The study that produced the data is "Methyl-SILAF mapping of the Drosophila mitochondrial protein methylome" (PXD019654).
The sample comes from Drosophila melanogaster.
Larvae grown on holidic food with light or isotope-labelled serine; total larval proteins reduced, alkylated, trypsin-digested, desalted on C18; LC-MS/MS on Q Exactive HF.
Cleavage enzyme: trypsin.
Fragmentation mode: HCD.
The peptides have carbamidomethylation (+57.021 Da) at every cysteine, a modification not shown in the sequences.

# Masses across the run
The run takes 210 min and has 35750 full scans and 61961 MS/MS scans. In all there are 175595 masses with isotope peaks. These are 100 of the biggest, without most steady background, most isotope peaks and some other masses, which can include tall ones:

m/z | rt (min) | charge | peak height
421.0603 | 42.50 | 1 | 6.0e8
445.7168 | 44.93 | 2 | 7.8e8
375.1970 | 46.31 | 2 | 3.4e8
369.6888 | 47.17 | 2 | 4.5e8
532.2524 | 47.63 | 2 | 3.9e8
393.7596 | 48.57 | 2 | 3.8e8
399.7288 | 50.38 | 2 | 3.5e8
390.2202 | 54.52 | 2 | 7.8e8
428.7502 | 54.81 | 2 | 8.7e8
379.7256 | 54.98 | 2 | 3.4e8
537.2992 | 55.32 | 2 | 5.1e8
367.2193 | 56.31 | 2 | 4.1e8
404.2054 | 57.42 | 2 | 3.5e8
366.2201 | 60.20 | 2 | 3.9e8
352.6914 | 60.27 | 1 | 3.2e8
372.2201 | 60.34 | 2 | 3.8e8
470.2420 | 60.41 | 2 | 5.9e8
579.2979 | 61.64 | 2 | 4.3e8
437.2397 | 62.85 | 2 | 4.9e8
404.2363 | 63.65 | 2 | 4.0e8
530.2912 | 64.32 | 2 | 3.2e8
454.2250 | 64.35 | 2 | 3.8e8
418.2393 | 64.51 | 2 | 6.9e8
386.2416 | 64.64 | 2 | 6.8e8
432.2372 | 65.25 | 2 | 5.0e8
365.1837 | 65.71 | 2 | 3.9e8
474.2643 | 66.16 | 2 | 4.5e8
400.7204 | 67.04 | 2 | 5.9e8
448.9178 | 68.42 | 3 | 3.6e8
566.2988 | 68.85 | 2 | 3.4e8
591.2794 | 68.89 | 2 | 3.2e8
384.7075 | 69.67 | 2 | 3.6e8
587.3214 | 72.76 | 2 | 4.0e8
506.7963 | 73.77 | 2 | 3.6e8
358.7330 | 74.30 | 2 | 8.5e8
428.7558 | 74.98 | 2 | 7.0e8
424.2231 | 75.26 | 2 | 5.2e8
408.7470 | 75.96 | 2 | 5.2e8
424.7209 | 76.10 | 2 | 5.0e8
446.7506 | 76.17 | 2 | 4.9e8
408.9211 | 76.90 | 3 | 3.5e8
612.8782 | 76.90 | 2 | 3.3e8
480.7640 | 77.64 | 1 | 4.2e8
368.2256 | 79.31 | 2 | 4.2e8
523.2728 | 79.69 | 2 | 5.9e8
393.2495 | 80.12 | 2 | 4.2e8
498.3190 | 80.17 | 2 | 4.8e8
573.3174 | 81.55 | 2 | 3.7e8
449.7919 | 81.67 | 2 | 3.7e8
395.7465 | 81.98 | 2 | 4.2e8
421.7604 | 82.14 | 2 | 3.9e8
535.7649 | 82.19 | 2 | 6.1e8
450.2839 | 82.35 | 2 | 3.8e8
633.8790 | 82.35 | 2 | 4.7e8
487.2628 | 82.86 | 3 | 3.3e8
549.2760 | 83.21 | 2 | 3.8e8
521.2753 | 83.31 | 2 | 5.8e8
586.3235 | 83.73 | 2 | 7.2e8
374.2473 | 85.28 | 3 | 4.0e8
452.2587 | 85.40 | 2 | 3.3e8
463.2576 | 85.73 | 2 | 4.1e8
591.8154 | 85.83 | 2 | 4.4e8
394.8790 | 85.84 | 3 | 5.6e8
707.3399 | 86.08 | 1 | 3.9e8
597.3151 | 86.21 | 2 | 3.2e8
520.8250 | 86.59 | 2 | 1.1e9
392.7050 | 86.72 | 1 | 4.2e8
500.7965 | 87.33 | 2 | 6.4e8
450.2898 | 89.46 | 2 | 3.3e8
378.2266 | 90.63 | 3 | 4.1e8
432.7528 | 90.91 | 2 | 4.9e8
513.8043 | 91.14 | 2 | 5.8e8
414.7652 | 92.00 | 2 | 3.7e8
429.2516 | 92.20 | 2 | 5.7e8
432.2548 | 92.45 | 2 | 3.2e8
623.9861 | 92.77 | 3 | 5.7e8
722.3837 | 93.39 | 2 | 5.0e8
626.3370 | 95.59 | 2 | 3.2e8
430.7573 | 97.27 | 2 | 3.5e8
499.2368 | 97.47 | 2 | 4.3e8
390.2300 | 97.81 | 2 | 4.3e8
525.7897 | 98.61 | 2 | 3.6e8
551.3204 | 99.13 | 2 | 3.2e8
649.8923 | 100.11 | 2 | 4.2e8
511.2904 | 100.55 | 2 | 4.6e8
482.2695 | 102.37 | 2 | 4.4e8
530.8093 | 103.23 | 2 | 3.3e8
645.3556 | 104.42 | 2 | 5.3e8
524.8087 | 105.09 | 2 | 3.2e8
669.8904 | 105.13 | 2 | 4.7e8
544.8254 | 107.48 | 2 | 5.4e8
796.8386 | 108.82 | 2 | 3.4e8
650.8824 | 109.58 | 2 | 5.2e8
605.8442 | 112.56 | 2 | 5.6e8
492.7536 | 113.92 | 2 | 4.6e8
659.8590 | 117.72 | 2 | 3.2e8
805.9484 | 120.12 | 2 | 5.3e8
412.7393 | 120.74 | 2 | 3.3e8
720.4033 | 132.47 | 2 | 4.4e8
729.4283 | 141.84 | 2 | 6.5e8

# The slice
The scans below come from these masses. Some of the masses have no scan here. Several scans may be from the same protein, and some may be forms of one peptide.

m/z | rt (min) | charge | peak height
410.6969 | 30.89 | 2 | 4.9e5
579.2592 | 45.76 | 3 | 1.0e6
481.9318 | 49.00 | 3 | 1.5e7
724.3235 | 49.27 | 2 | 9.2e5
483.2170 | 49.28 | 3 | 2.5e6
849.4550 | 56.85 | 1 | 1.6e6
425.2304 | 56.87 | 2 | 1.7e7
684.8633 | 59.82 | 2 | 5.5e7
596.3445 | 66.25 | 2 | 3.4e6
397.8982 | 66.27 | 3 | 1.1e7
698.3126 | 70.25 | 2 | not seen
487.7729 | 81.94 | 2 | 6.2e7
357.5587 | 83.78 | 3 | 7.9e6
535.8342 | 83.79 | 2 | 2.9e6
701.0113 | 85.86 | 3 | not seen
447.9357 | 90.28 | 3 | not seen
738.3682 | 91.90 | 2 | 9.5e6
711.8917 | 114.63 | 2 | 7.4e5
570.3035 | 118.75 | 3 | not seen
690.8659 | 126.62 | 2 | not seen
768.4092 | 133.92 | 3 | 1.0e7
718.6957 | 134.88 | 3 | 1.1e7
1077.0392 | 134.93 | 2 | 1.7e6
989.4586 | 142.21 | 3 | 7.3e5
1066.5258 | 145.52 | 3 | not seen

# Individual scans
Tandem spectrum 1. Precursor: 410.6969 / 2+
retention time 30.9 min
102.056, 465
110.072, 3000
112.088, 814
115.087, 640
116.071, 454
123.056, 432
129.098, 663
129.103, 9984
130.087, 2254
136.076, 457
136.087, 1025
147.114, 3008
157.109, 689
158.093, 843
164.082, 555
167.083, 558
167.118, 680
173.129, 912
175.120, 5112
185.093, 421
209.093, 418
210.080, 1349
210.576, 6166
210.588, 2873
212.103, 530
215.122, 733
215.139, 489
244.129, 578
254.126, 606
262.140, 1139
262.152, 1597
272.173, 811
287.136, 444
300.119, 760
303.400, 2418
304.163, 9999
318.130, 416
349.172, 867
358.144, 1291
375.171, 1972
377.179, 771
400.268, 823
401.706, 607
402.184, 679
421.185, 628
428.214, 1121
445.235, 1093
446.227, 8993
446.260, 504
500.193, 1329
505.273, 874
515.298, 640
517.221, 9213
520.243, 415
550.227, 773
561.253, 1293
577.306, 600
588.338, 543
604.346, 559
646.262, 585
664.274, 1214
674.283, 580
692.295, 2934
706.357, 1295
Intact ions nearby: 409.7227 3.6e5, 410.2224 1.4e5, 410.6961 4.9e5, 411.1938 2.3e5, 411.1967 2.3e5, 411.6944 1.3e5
Match: KMDPSDK (highly likely)
Ion assignments:
129.103: y_1-H2O
446.227: y_4
147.114: y_1
692.295: y_6
130.087: y_1-NH3
375.171: b_3
561.253: y_5
358.144: b_3-NH3
262.140: y_2
428.214: y_4-H2O
349.172: y_3
300.119: internal-DPS
402.184: parent-NH3^2+
674.283: b_6
244.129: y_2-H2O

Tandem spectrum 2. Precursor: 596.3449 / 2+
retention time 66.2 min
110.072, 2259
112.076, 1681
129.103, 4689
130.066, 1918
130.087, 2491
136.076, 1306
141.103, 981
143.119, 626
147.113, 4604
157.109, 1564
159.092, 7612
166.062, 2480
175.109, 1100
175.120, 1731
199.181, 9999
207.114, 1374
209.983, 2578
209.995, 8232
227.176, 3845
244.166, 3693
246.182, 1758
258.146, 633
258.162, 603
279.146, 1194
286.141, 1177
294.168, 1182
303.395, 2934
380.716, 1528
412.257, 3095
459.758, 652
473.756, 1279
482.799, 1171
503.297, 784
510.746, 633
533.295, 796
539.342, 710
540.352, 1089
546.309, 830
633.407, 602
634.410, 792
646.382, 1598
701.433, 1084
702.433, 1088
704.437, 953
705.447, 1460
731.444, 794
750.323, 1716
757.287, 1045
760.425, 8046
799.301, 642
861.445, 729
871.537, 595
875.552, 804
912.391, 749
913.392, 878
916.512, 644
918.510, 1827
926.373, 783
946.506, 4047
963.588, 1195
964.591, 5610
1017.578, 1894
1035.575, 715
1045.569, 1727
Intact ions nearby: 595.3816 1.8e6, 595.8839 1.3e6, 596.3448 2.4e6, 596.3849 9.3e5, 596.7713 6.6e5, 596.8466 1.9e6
Match: RHPAAINWVK (almost certain)
Ion assignments:
760.425: b_7
159.092: immonium W
129.103: y_1-H2O
147.113: y_1
946.506: b_8
130.087: y_1-NH3
110.072: immonium H
1017.578: a_9
918.510: a_8
246.182: y_2
1045.569: b_9
646.382: b_6
380.716: b_7^2+
473.756: b_8^2+
294.168: b_2
546.309: y_4
533.295: b_5
1035.575: y_9
258.146: b_5-H2O^2+

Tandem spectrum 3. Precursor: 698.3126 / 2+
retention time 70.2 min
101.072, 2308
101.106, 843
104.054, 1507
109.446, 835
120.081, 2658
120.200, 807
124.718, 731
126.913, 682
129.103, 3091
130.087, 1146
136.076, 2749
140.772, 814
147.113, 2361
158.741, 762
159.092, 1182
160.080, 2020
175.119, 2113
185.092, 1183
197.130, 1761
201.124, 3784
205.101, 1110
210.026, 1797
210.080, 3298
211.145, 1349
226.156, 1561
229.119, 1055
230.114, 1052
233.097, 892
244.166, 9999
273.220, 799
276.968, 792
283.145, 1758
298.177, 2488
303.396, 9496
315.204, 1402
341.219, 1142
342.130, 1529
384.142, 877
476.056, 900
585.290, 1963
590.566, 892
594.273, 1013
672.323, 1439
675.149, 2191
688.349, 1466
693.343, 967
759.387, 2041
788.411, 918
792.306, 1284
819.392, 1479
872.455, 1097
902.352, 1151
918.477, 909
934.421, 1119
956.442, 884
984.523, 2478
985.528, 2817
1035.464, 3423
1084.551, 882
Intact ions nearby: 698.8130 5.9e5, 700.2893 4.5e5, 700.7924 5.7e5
Match: MTQTDFSPEDPK (almost certain)
Ion assignments:
244.166: y_2
1035.464: y_9
129.103: y_1-H2O
120.081: immonium F
147.113: y_1
101.072: immonium Q
585.290: y_5
226.156: y_2-H2O
342.130: internal-PED
104.054: immonium M
819.392: y_7
672.323: y_6
130.087: y_1-NH3
934.421: y_8
205.101: a_2
233.097: b_2

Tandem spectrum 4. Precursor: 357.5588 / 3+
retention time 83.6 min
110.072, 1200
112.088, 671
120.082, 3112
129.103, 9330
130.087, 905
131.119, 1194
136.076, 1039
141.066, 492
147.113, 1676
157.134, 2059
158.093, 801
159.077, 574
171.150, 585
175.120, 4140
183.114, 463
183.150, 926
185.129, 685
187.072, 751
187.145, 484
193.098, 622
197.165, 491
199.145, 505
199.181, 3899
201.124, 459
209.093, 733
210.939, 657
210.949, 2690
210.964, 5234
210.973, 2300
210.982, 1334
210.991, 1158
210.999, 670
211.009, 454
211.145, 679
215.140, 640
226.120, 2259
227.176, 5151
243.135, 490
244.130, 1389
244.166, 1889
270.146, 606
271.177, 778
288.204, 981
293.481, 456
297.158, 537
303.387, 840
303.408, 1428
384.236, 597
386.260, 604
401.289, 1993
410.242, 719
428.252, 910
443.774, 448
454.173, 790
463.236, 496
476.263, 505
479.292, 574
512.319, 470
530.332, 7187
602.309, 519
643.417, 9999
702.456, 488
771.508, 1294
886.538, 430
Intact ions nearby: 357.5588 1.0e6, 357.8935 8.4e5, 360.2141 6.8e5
Match: LADKLEIIR (almost certain)
Ion assignments:
643.417: y_5
530.332: y_4
175.120: y_1
157.134: a_2
401.289: y_3
771.508: y_6
288.204: y_2
428.252: b_4
158.093: y_1-NH3
271.177: y_2-NH3
410.242: b_4-H2O
185.129: b_2
112.088: immonium R-NH3
386.260: y_6^2+
479.292: y_8^2+
512.319: y_4-H2O
443.774: y_7^2+
886.538: y_7

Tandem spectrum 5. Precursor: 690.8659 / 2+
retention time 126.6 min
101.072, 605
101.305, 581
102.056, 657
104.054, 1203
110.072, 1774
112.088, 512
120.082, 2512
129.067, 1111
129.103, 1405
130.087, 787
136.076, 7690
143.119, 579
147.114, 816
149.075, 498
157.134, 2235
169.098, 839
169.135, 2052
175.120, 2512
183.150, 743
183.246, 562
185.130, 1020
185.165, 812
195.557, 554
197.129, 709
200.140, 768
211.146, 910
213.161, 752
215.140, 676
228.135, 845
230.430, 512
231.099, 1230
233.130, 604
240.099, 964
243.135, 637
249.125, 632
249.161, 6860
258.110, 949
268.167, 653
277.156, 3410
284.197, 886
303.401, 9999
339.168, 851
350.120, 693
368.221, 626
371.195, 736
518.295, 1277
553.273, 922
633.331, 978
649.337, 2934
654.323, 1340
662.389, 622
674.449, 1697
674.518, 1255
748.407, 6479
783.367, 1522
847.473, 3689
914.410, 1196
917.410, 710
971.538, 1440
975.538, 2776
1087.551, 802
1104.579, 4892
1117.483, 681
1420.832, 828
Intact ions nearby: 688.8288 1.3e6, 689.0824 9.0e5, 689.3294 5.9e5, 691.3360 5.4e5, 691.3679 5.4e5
Match: YLEQVVMETLR (almost certain)
Ion assignments:
136.076: immonium Y
249.161: a_2
748.407: y_6
1104.579: y_9
847.473: y_7
277.156: b_2
649.337: y_5
975.538: y_8
175.120: y_1
518.295: y_4
231.099: internal-ET
104.054: immonium M
633.331: b_5
240.099: internal-EQ-H2O
258.110: internal-EQ
228.135: internal-QV
1087.551: y_9-NH3
200.140: internal-QV-CO
371.195: internal-LEQ
197.129: internal-TL-H2O
215.140: internal-TL
102.056: immonium E
243.135: internal-LE
101.072: immonium Q
112.088: immonium R-NH3

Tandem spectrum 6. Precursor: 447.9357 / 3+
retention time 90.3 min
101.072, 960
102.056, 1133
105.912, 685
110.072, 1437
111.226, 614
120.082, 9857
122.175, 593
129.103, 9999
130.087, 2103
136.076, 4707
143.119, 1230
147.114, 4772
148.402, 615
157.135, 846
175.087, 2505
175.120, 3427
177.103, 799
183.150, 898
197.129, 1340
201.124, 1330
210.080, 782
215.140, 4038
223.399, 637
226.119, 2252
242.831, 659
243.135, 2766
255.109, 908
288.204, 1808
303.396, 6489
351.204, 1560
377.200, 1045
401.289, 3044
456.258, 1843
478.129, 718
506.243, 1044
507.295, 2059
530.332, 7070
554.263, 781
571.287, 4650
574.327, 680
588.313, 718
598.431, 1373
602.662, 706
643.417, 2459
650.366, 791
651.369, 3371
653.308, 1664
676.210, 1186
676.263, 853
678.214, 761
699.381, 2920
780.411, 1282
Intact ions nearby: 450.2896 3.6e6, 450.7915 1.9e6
Compared with scan 4, the neutral mass is about 271.13 Da heavier. Recurring here: scan 4's y_1, y_2, y_3, y_4 and y_5. Shifted by that mass: scan 4's b_2 to 456.258 (b_4 here), b_4 to 699.381 (b_6 here).
Match: DRLADKLEIIR (almost certain)
Ion assignments:
530.332: y_4
571.287: b_5
175.120: y_1
401.289: y_3
699.381: b_6
643.417: y_5
456.258: b_4
288.204: y_2
102.056: immonium E
255.109: b_2-NH3
554.263: b_5-NH3

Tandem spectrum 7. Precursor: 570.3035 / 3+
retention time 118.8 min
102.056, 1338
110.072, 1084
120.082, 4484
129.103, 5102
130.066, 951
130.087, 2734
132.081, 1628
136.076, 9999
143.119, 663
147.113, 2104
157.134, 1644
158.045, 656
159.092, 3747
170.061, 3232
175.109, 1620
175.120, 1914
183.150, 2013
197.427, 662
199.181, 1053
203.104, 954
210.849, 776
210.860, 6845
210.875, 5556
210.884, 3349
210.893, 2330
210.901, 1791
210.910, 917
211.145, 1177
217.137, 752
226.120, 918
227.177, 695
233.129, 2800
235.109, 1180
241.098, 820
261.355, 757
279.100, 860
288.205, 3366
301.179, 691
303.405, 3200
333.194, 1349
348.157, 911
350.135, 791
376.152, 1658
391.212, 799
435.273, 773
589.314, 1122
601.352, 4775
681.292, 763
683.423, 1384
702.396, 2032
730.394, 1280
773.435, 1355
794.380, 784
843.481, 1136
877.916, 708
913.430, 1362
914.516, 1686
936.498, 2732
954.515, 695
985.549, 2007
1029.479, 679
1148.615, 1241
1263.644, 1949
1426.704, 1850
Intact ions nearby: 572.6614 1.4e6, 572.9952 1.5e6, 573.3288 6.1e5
Match: TTYDNIRAWLGEIR with an M+1 precursor (about even) or KKPSSSSSSSSLSQRR (less likely)
More than one sequence is compatible with the scan.
Ion assignments under the best match:
136.076: immonium Y
159.092: immonium W
288.205: y_2
175.120: y_1
175.109: a_2
773.435: y_6
102.056: immonium E
203.104: b_2
348.157: b_3-H2O

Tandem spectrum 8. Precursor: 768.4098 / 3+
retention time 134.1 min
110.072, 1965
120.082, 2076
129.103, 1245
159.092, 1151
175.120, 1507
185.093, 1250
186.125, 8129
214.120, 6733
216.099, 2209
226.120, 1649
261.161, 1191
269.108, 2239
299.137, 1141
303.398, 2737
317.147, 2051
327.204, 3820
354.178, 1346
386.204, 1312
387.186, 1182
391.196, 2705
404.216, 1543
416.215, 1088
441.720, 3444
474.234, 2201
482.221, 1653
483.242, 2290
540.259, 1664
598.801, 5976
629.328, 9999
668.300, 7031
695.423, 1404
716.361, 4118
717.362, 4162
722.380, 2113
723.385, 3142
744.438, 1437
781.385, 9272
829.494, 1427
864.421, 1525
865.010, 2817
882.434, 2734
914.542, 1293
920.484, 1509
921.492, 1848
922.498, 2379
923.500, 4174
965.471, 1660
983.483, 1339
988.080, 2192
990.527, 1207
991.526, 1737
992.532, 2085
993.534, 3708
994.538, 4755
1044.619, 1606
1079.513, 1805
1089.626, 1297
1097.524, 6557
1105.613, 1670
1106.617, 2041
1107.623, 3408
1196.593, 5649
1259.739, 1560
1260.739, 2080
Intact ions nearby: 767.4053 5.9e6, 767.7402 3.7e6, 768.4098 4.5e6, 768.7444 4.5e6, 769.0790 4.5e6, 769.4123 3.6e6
Match: no reliable match

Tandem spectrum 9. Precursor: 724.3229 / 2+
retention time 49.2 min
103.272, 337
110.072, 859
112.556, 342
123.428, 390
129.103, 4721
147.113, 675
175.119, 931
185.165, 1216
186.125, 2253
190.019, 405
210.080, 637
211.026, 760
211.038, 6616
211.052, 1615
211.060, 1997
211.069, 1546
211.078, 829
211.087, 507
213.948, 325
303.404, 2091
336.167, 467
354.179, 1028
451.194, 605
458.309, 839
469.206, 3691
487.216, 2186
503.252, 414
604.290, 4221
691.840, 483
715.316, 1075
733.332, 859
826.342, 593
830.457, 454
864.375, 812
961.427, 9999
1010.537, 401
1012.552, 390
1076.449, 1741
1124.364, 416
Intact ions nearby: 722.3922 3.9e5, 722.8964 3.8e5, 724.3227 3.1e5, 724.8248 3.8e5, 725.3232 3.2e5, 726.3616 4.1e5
Match: EGGKDPMEPTCAR (almost certain)
Ion assignments:
961.427: y_8
604.290: y_5
469.206: b_5-H2O
186.125: internal-GK
487.216: b_5
1076.449: y_9
715.316: b_7
354.179: b_4-H2O
175.119: y_1
733.332: y_6
864.375: y_7
826.342: b_8-H2O

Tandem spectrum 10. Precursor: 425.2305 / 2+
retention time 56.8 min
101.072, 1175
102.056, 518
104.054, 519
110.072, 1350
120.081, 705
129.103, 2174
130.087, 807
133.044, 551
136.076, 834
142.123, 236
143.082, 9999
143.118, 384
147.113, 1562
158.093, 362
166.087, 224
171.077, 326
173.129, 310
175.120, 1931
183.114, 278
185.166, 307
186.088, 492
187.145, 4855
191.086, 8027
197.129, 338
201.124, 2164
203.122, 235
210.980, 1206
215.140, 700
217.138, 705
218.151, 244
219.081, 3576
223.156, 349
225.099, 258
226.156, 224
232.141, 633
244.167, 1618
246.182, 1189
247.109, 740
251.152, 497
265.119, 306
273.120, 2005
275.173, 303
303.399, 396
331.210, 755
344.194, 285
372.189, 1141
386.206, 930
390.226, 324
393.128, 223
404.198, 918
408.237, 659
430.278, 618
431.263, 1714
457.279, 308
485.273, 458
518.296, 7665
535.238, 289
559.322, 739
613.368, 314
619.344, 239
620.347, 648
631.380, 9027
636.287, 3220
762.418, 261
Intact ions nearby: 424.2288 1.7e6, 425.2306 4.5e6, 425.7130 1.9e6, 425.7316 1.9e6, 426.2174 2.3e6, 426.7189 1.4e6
Match: SMISGQVK (almost certain)
Ion assignments:
631.380: y_6
191.086: a_2
518.296: y_5
219.081: b_2
129.103: y_1-H2O
201.124: internal-IS
273.120: internal-SGQ
431.263: y_4
147.113: y_1
246.182: y_2
101.072: immonium Q
372.189: internal-SGQV
386.206: internal-ISGQ
130.087: y_1-NH3
104.054: immonium M
186.088: internal-GQ
158.093: internal-GQ-CO
613.368: y_6-H2O
173.129: internal-IS-CO
183.114: internal-IS-H2O
762.418: y_7

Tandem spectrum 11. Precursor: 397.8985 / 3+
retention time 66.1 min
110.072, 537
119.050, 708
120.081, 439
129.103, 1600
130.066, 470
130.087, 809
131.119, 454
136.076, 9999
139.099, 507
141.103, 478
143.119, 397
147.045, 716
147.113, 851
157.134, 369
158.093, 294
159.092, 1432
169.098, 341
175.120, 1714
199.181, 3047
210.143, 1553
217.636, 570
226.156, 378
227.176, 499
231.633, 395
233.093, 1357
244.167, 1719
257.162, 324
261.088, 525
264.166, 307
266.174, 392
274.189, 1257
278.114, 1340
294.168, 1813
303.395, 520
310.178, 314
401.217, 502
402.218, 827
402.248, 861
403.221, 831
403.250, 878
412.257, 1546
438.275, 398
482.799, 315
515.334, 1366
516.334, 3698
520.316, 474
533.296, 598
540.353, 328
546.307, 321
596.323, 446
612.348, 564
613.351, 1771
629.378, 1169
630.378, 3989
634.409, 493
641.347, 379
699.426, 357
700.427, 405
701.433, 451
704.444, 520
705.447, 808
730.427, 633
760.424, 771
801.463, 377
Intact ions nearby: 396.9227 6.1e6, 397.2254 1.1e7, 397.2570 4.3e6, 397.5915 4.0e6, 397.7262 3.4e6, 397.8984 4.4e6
Same neutral mass as scan 2, in a different charge state and at about the same time. Recurring here: that scan's b_2, b_5, b_7, y_1 and y_4.
Match: RHPAAINWVK (highly likely)
Ion assignments:
294.168: b_2
129.103: y_1-H2O
159.092: immonium W
147.113: y_1
130.087: y_1-NH3
760.424: b_7
730.427: y_6
533.296: b_5
110.072: immonium H
231.633: b_4^2+
266.174: a_2
801.463: y_7
546.307: y_4

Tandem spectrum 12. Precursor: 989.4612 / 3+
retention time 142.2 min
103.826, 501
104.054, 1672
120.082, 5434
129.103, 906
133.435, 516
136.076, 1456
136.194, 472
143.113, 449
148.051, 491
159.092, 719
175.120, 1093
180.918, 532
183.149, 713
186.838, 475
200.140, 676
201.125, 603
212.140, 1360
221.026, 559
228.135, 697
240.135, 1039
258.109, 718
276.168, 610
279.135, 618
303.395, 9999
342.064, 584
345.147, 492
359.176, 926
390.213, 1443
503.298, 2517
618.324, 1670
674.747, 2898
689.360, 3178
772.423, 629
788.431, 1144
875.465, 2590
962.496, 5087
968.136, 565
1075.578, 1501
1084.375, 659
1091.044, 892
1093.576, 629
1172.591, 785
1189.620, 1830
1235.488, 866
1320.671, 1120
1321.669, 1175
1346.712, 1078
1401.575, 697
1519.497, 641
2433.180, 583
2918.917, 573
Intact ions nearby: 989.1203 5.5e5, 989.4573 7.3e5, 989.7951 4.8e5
Match: unassigned

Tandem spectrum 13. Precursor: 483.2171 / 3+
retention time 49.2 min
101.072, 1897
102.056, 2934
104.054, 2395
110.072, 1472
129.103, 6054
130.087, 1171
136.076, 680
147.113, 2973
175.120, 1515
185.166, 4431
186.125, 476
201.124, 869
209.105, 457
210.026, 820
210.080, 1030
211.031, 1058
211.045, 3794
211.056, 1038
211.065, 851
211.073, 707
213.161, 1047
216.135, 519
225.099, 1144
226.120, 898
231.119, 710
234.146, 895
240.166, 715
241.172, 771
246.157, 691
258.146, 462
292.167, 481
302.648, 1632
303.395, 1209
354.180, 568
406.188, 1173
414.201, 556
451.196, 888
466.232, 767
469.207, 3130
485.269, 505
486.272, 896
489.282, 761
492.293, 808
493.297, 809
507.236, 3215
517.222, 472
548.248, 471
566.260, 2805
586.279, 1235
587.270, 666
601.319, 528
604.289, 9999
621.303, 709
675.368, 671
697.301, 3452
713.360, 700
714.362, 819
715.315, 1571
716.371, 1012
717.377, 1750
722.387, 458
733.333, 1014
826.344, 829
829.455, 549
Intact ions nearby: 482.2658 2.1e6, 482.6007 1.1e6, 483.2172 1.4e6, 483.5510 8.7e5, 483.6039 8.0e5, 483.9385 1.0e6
The same neutral mass as scan 9, in a different charge state and at about the same time. The peaks in common include that scan's b_7, y_1, y_5 and y_6.
Match: EGGKDPMEPTCAR (almost certain)
Ion assignments:
604.289: y_5
697.301: b_7-H2O
507.236: y_4
469.207: b_5-H2O
102.056: a_1
566.260: b_6-H2O
104.054: immonium M
302.648: y_5^2+
715.315: b_7
175.120: y_1
586.279: y_5-H2O
406.188: y_3
733.333: y_6
826.344: b_8-H2O
246.157: y_2
354.180: b_4-H2O
186.125: internal-GK

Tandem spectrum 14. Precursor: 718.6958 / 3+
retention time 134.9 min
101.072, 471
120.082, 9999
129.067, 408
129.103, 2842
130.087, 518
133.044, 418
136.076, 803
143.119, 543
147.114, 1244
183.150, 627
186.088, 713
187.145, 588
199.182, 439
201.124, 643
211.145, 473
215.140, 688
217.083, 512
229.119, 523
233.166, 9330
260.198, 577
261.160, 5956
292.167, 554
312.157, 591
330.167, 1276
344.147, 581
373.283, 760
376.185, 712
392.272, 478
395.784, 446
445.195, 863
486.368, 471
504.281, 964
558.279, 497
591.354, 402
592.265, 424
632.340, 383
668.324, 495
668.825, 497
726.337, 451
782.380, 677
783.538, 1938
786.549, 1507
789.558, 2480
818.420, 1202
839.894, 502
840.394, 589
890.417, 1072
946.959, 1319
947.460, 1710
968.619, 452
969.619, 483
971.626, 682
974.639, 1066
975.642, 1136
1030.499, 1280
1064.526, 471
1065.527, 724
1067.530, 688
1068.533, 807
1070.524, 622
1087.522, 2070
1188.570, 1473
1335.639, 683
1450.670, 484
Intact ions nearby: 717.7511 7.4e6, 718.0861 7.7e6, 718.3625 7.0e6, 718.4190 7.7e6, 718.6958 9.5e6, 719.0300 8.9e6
Match: FLLTDLDFTGPDWQKDNK with an M+1 precursor (almost certain)
Ion assignments:
120.082: immonium F
233.166: a_2
261.160: b_2
129.103: y_1-H2O
1087.522: y_9
947.460: b_16^2+ isotope
1188.570: y_10
946.959: b_16^2+
1030.499: y_8
330.167: internal-LTD
147.114: y_1
890.417: y_15^2+
504.281: y_4
445.195: internal-TDLD
376.185: y_3
215.140: internal-LT
782.380: y_13^2+
201.124: internal-DL-CO
312.157: internal-LTD-H2O
840.394: y_14^2+ isotope
187.145: internal-LT-CO
344.147: internal-DLD
229.119: internal-DL
130.087: y_1-NH3
217.083: internal-TD
839.894: y_14^2+
668.825: y_11^2+ isotope
668.324: y_11^2+
1450.670: y_12
101.072: immonium Q
632.340: y_5

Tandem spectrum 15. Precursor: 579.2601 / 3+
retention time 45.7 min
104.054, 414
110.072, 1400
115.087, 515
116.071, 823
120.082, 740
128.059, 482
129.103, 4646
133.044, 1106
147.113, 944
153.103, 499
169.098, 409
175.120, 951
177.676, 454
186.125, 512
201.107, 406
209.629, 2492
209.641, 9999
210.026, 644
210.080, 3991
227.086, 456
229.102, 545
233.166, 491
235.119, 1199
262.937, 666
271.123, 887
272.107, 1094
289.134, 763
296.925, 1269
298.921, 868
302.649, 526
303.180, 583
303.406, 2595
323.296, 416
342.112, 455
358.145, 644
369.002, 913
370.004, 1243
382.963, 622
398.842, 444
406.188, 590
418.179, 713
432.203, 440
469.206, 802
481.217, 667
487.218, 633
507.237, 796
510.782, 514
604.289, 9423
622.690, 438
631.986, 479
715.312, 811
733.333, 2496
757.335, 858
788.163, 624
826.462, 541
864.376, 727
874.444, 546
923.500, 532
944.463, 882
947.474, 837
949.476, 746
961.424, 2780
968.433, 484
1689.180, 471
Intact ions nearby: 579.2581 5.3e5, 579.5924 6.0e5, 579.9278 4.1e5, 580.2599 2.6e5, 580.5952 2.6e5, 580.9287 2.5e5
Relative to scan 9, the neutral mass is about 288.13 Da heavier. The peaks in common include scan 9's y_1, y_5, y_6, y_7 and y_8.
Match: CKEGGKDPMEPTCAR (almost certain)
Ion assignments:
604.289: y_5
961.424: y_8
733.333: y_6
133.044: a_1
272.107: b_2-NH3
175.120: y_1
271.123: b_2-H2O
757.335: b_7-H2O
507.237: y_4
289.134: b_2
864.376: y_7
418.179: b_3
481.217: y_8^2+
358.145: internal-PME
406.188: y_3
302.649: y_5^2+
104.054: immonium M

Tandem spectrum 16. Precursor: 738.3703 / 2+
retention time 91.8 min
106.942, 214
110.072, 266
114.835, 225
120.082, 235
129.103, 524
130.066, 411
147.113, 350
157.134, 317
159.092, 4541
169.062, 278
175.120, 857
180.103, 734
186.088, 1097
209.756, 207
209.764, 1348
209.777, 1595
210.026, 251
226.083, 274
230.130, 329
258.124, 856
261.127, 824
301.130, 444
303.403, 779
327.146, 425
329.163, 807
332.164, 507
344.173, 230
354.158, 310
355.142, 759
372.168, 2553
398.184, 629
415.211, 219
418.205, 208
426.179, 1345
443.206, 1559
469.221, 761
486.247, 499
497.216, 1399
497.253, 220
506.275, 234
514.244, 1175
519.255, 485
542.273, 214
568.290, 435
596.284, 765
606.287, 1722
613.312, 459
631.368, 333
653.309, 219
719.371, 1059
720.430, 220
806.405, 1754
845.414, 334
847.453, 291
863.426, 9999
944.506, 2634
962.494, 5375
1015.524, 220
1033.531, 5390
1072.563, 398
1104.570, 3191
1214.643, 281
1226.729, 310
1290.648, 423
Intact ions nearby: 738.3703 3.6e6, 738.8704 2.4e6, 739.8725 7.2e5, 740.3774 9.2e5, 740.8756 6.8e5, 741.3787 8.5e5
Match: ANWAAVGSLSTNER (almost certain)
Ion assignments:
863.426: y_8
1033.531: y_10
962.494: y_9
159.092: immonium W
1104.570: y_11
372.168: b_3
806.405: y_7
606.287: y_5
443.206: b_4
497.216: b_5-NH3
426.179: b_4-NH3
514.244: b_5
186.088: b_2
719.371: y_6
175.120: y_1
258.124: internal-WA
329.163: internal-WAA
596.284: b_6-NH3
355.142: b_3-NH3
486.247: a_5
519.255: y_4
613.312: b_6
301.130: internal-NW
1290.648: y_12
845.414: y_8-H2O
230.130: internal-WA-CO
354.158: b_3-H2O
169.062: b_2-NH3
344.173: a_3
1015.524: y_10-H2O
415.211: a_4
653.309: b_7-NH3
418.205: y_3

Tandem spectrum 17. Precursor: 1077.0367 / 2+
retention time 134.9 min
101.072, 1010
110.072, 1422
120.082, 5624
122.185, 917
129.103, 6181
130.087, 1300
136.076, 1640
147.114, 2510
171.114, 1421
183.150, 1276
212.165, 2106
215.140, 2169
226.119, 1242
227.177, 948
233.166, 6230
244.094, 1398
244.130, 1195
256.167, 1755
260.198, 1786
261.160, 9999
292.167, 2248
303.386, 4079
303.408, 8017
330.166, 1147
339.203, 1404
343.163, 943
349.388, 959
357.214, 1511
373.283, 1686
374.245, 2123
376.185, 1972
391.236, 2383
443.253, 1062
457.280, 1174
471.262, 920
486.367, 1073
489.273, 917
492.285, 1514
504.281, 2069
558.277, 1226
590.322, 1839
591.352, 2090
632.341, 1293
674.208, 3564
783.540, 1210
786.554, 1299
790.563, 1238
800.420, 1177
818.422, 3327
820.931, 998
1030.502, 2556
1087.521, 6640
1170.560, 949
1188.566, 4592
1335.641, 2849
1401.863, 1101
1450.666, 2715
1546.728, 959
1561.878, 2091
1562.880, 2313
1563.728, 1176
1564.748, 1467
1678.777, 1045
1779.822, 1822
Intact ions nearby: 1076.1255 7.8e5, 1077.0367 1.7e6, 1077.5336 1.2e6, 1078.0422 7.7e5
Match: FLLTDLDFTGPDWQKDNK (almost certain)
Ion assignments:
261.160: b_2
1087.521: y_9
233.166: a_2
129.103: y_1-H2O
120.082: immonium F
1188.566: y_10
818.422: b_7
1335.641: b_12
1450.666: y_12
1030.502: y_8
147.114: y_1
215.140: internal-LT
374.245: b_3
504.281: y_4
376.185: y_3
590.322: b_5
1779.822: y_15
130.087: y_1-NH3
632.341: y_5
244.130: y_2-NH3
800.420: b_7-H2O
1563.728: y_13
457.280: b_4-H2O
330.166: internal-LTD
443.253: internal-LLTD
1678.777: y_14
101.072: immonium Q
1546.728: y_13-NH3
1170.560: y_10-H2O
227.177: internal-LL

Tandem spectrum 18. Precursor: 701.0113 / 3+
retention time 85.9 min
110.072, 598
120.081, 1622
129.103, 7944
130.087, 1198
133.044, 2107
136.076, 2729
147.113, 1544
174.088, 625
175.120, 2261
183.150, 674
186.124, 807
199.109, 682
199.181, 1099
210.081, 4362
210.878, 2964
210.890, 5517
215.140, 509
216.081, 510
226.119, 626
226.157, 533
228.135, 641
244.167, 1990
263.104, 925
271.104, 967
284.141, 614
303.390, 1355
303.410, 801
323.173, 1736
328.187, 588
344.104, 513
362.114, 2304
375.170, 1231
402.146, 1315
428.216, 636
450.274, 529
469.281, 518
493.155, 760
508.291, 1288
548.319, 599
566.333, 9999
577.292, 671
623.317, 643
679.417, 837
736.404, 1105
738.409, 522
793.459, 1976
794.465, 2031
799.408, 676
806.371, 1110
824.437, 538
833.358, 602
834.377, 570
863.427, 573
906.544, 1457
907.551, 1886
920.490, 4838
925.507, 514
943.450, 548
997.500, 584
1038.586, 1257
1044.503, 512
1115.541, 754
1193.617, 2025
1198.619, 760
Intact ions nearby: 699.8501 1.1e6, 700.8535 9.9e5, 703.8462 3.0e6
Match: KMDPSDKSYQPSLDAYVR with an M+1 precursor (highly likely)
Ion assignments:
920.490: y_8
136.076: immonium Y
175.120: y_1
508.291: y_4
375.170: b_3
736.404: y_6
623.317: y_5
863.427: y_15^2+

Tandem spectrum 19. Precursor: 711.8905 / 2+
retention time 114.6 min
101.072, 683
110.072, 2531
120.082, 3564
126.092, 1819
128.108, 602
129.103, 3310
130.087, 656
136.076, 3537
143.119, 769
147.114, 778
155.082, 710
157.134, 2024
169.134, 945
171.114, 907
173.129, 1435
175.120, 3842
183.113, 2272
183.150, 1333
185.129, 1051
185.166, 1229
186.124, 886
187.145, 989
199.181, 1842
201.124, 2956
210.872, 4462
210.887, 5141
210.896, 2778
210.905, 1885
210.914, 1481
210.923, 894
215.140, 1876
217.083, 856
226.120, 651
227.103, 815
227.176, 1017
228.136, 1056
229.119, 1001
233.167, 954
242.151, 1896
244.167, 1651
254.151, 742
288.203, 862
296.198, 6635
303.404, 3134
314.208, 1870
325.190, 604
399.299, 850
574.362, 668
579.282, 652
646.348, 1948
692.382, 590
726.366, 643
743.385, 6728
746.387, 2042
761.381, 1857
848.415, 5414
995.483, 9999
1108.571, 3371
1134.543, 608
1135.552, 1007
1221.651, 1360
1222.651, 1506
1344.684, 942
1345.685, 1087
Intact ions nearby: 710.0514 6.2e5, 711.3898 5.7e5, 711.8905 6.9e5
Match: VTLLFSDEQTLR with an M+1 precursor (almost certain)
Ion assignments:
995.483: y_8
296.198: b_3-H2O
848.415: y_7
175.120: y_1
120.082: immonium F
1108.571: y_9
201.124: b_2
183.113: b_2-H2O
646.348: y_5
314.208: b_3
761.381: y_6
1222.651: y_10 isotope
173.129: a_2
1221.651: y_10
288.203: y_2
101.072: immonium Q
574.362: b_5

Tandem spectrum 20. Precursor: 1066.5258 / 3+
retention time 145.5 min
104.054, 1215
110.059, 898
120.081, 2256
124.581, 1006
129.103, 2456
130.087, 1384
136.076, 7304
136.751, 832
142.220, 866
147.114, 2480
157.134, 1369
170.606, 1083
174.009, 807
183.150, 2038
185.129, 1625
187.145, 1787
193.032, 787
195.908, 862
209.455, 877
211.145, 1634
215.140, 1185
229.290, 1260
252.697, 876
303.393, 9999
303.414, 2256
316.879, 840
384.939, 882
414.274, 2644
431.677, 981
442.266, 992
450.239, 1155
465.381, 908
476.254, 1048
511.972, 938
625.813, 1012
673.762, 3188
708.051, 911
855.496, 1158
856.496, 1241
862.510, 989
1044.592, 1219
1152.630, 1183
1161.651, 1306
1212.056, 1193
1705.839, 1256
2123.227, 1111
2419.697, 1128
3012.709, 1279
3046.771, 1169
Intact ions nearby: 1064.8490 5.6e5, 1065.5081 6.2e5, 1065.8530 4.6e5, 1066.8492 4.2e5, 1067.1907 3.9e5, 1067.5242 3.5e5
Match: no confident match

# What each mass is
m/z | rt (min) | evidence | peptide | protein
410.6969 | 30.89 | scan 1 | KMDPSDK | CREG
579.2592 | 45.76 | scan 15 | CKEGGKDPMEPTCAR | CREG
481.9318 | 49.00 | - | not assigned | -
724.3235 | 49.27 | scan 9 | EGGKDPMEPTCAR | CREG
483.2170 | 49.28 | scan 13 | EGGKDPMEPTCAR | CREG
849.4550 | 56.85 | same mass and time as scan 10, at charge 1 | SMISGQVK | CREG
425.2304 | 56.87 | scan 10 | SMISGQVK | CREG
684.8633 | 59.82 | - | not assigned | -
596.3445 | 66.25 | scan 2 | RHPAAINWVK | CREG
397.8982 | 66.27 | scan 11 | RHPAAINWVK | CREG
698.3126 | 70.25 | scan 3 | MTQTDFSPEDPK | Cyp6a23
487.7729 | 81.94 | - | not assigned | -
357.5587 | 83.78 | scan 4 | LADKLEIIR | mRpL33
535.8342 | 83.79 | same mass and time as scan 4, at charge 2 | LADKLEIIR | mRpL33
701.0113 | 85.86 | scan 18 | KMDPSDKSYQPSLDAYVR with an M+1 precursor | CREG
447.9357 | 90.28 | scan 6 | DRLADKLEIIR | mRpL33
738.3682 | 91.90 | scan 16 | ANWAAVGSLSTNER | CREG
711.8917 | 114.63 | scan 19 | VTLLFSDEQTLR with an M+1 precursor | CREG
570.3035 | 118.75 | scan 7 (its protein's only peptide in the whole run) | TTYDNIRAWLGEIR with an M+1 precursor (only a guess) | Rab26, if the peptide is right (rests on one peptide)
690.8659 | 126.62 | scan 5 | YLEQVVMETLR | Cyp6a23 (or a close relative)
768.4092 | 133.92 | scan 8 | not assigned | -
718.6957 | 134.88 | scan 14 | FLLTDLDFTGPDWQKDNK with an M+1 precursor | CREG
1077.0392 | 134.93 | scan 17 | FLLTDLDFTGPDWQKDNK | CREG
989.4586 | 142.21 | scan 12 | not assigned | -
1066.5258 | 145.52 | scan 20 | not assigned | -

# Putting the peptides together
- Scans 1, 2, 9, 10, 11, 13, 14, 15, 16, 17, 18 and 19: 9 peptides of Cellular repressor of E1A-stimulated genes, isoform A (CREG, Q9VEK7). These scans cover residues 55-68 and 95-175 of its 211 residues.
- Scans 3 and 5: 2 peptides of Probable cytochrome P450 6a23 (Cyp6a23, Q9V771). These scans cover residues 356-366 and 377-388 of its 502 residues. 1 of the peptides could also come from a close relative.
- Scans 4 and 6: 2 peptides of Large ribosomal subunit protein bL33m (mRpL33, Q9W4L1). These scans cover residues 34-44 of its 64 residues.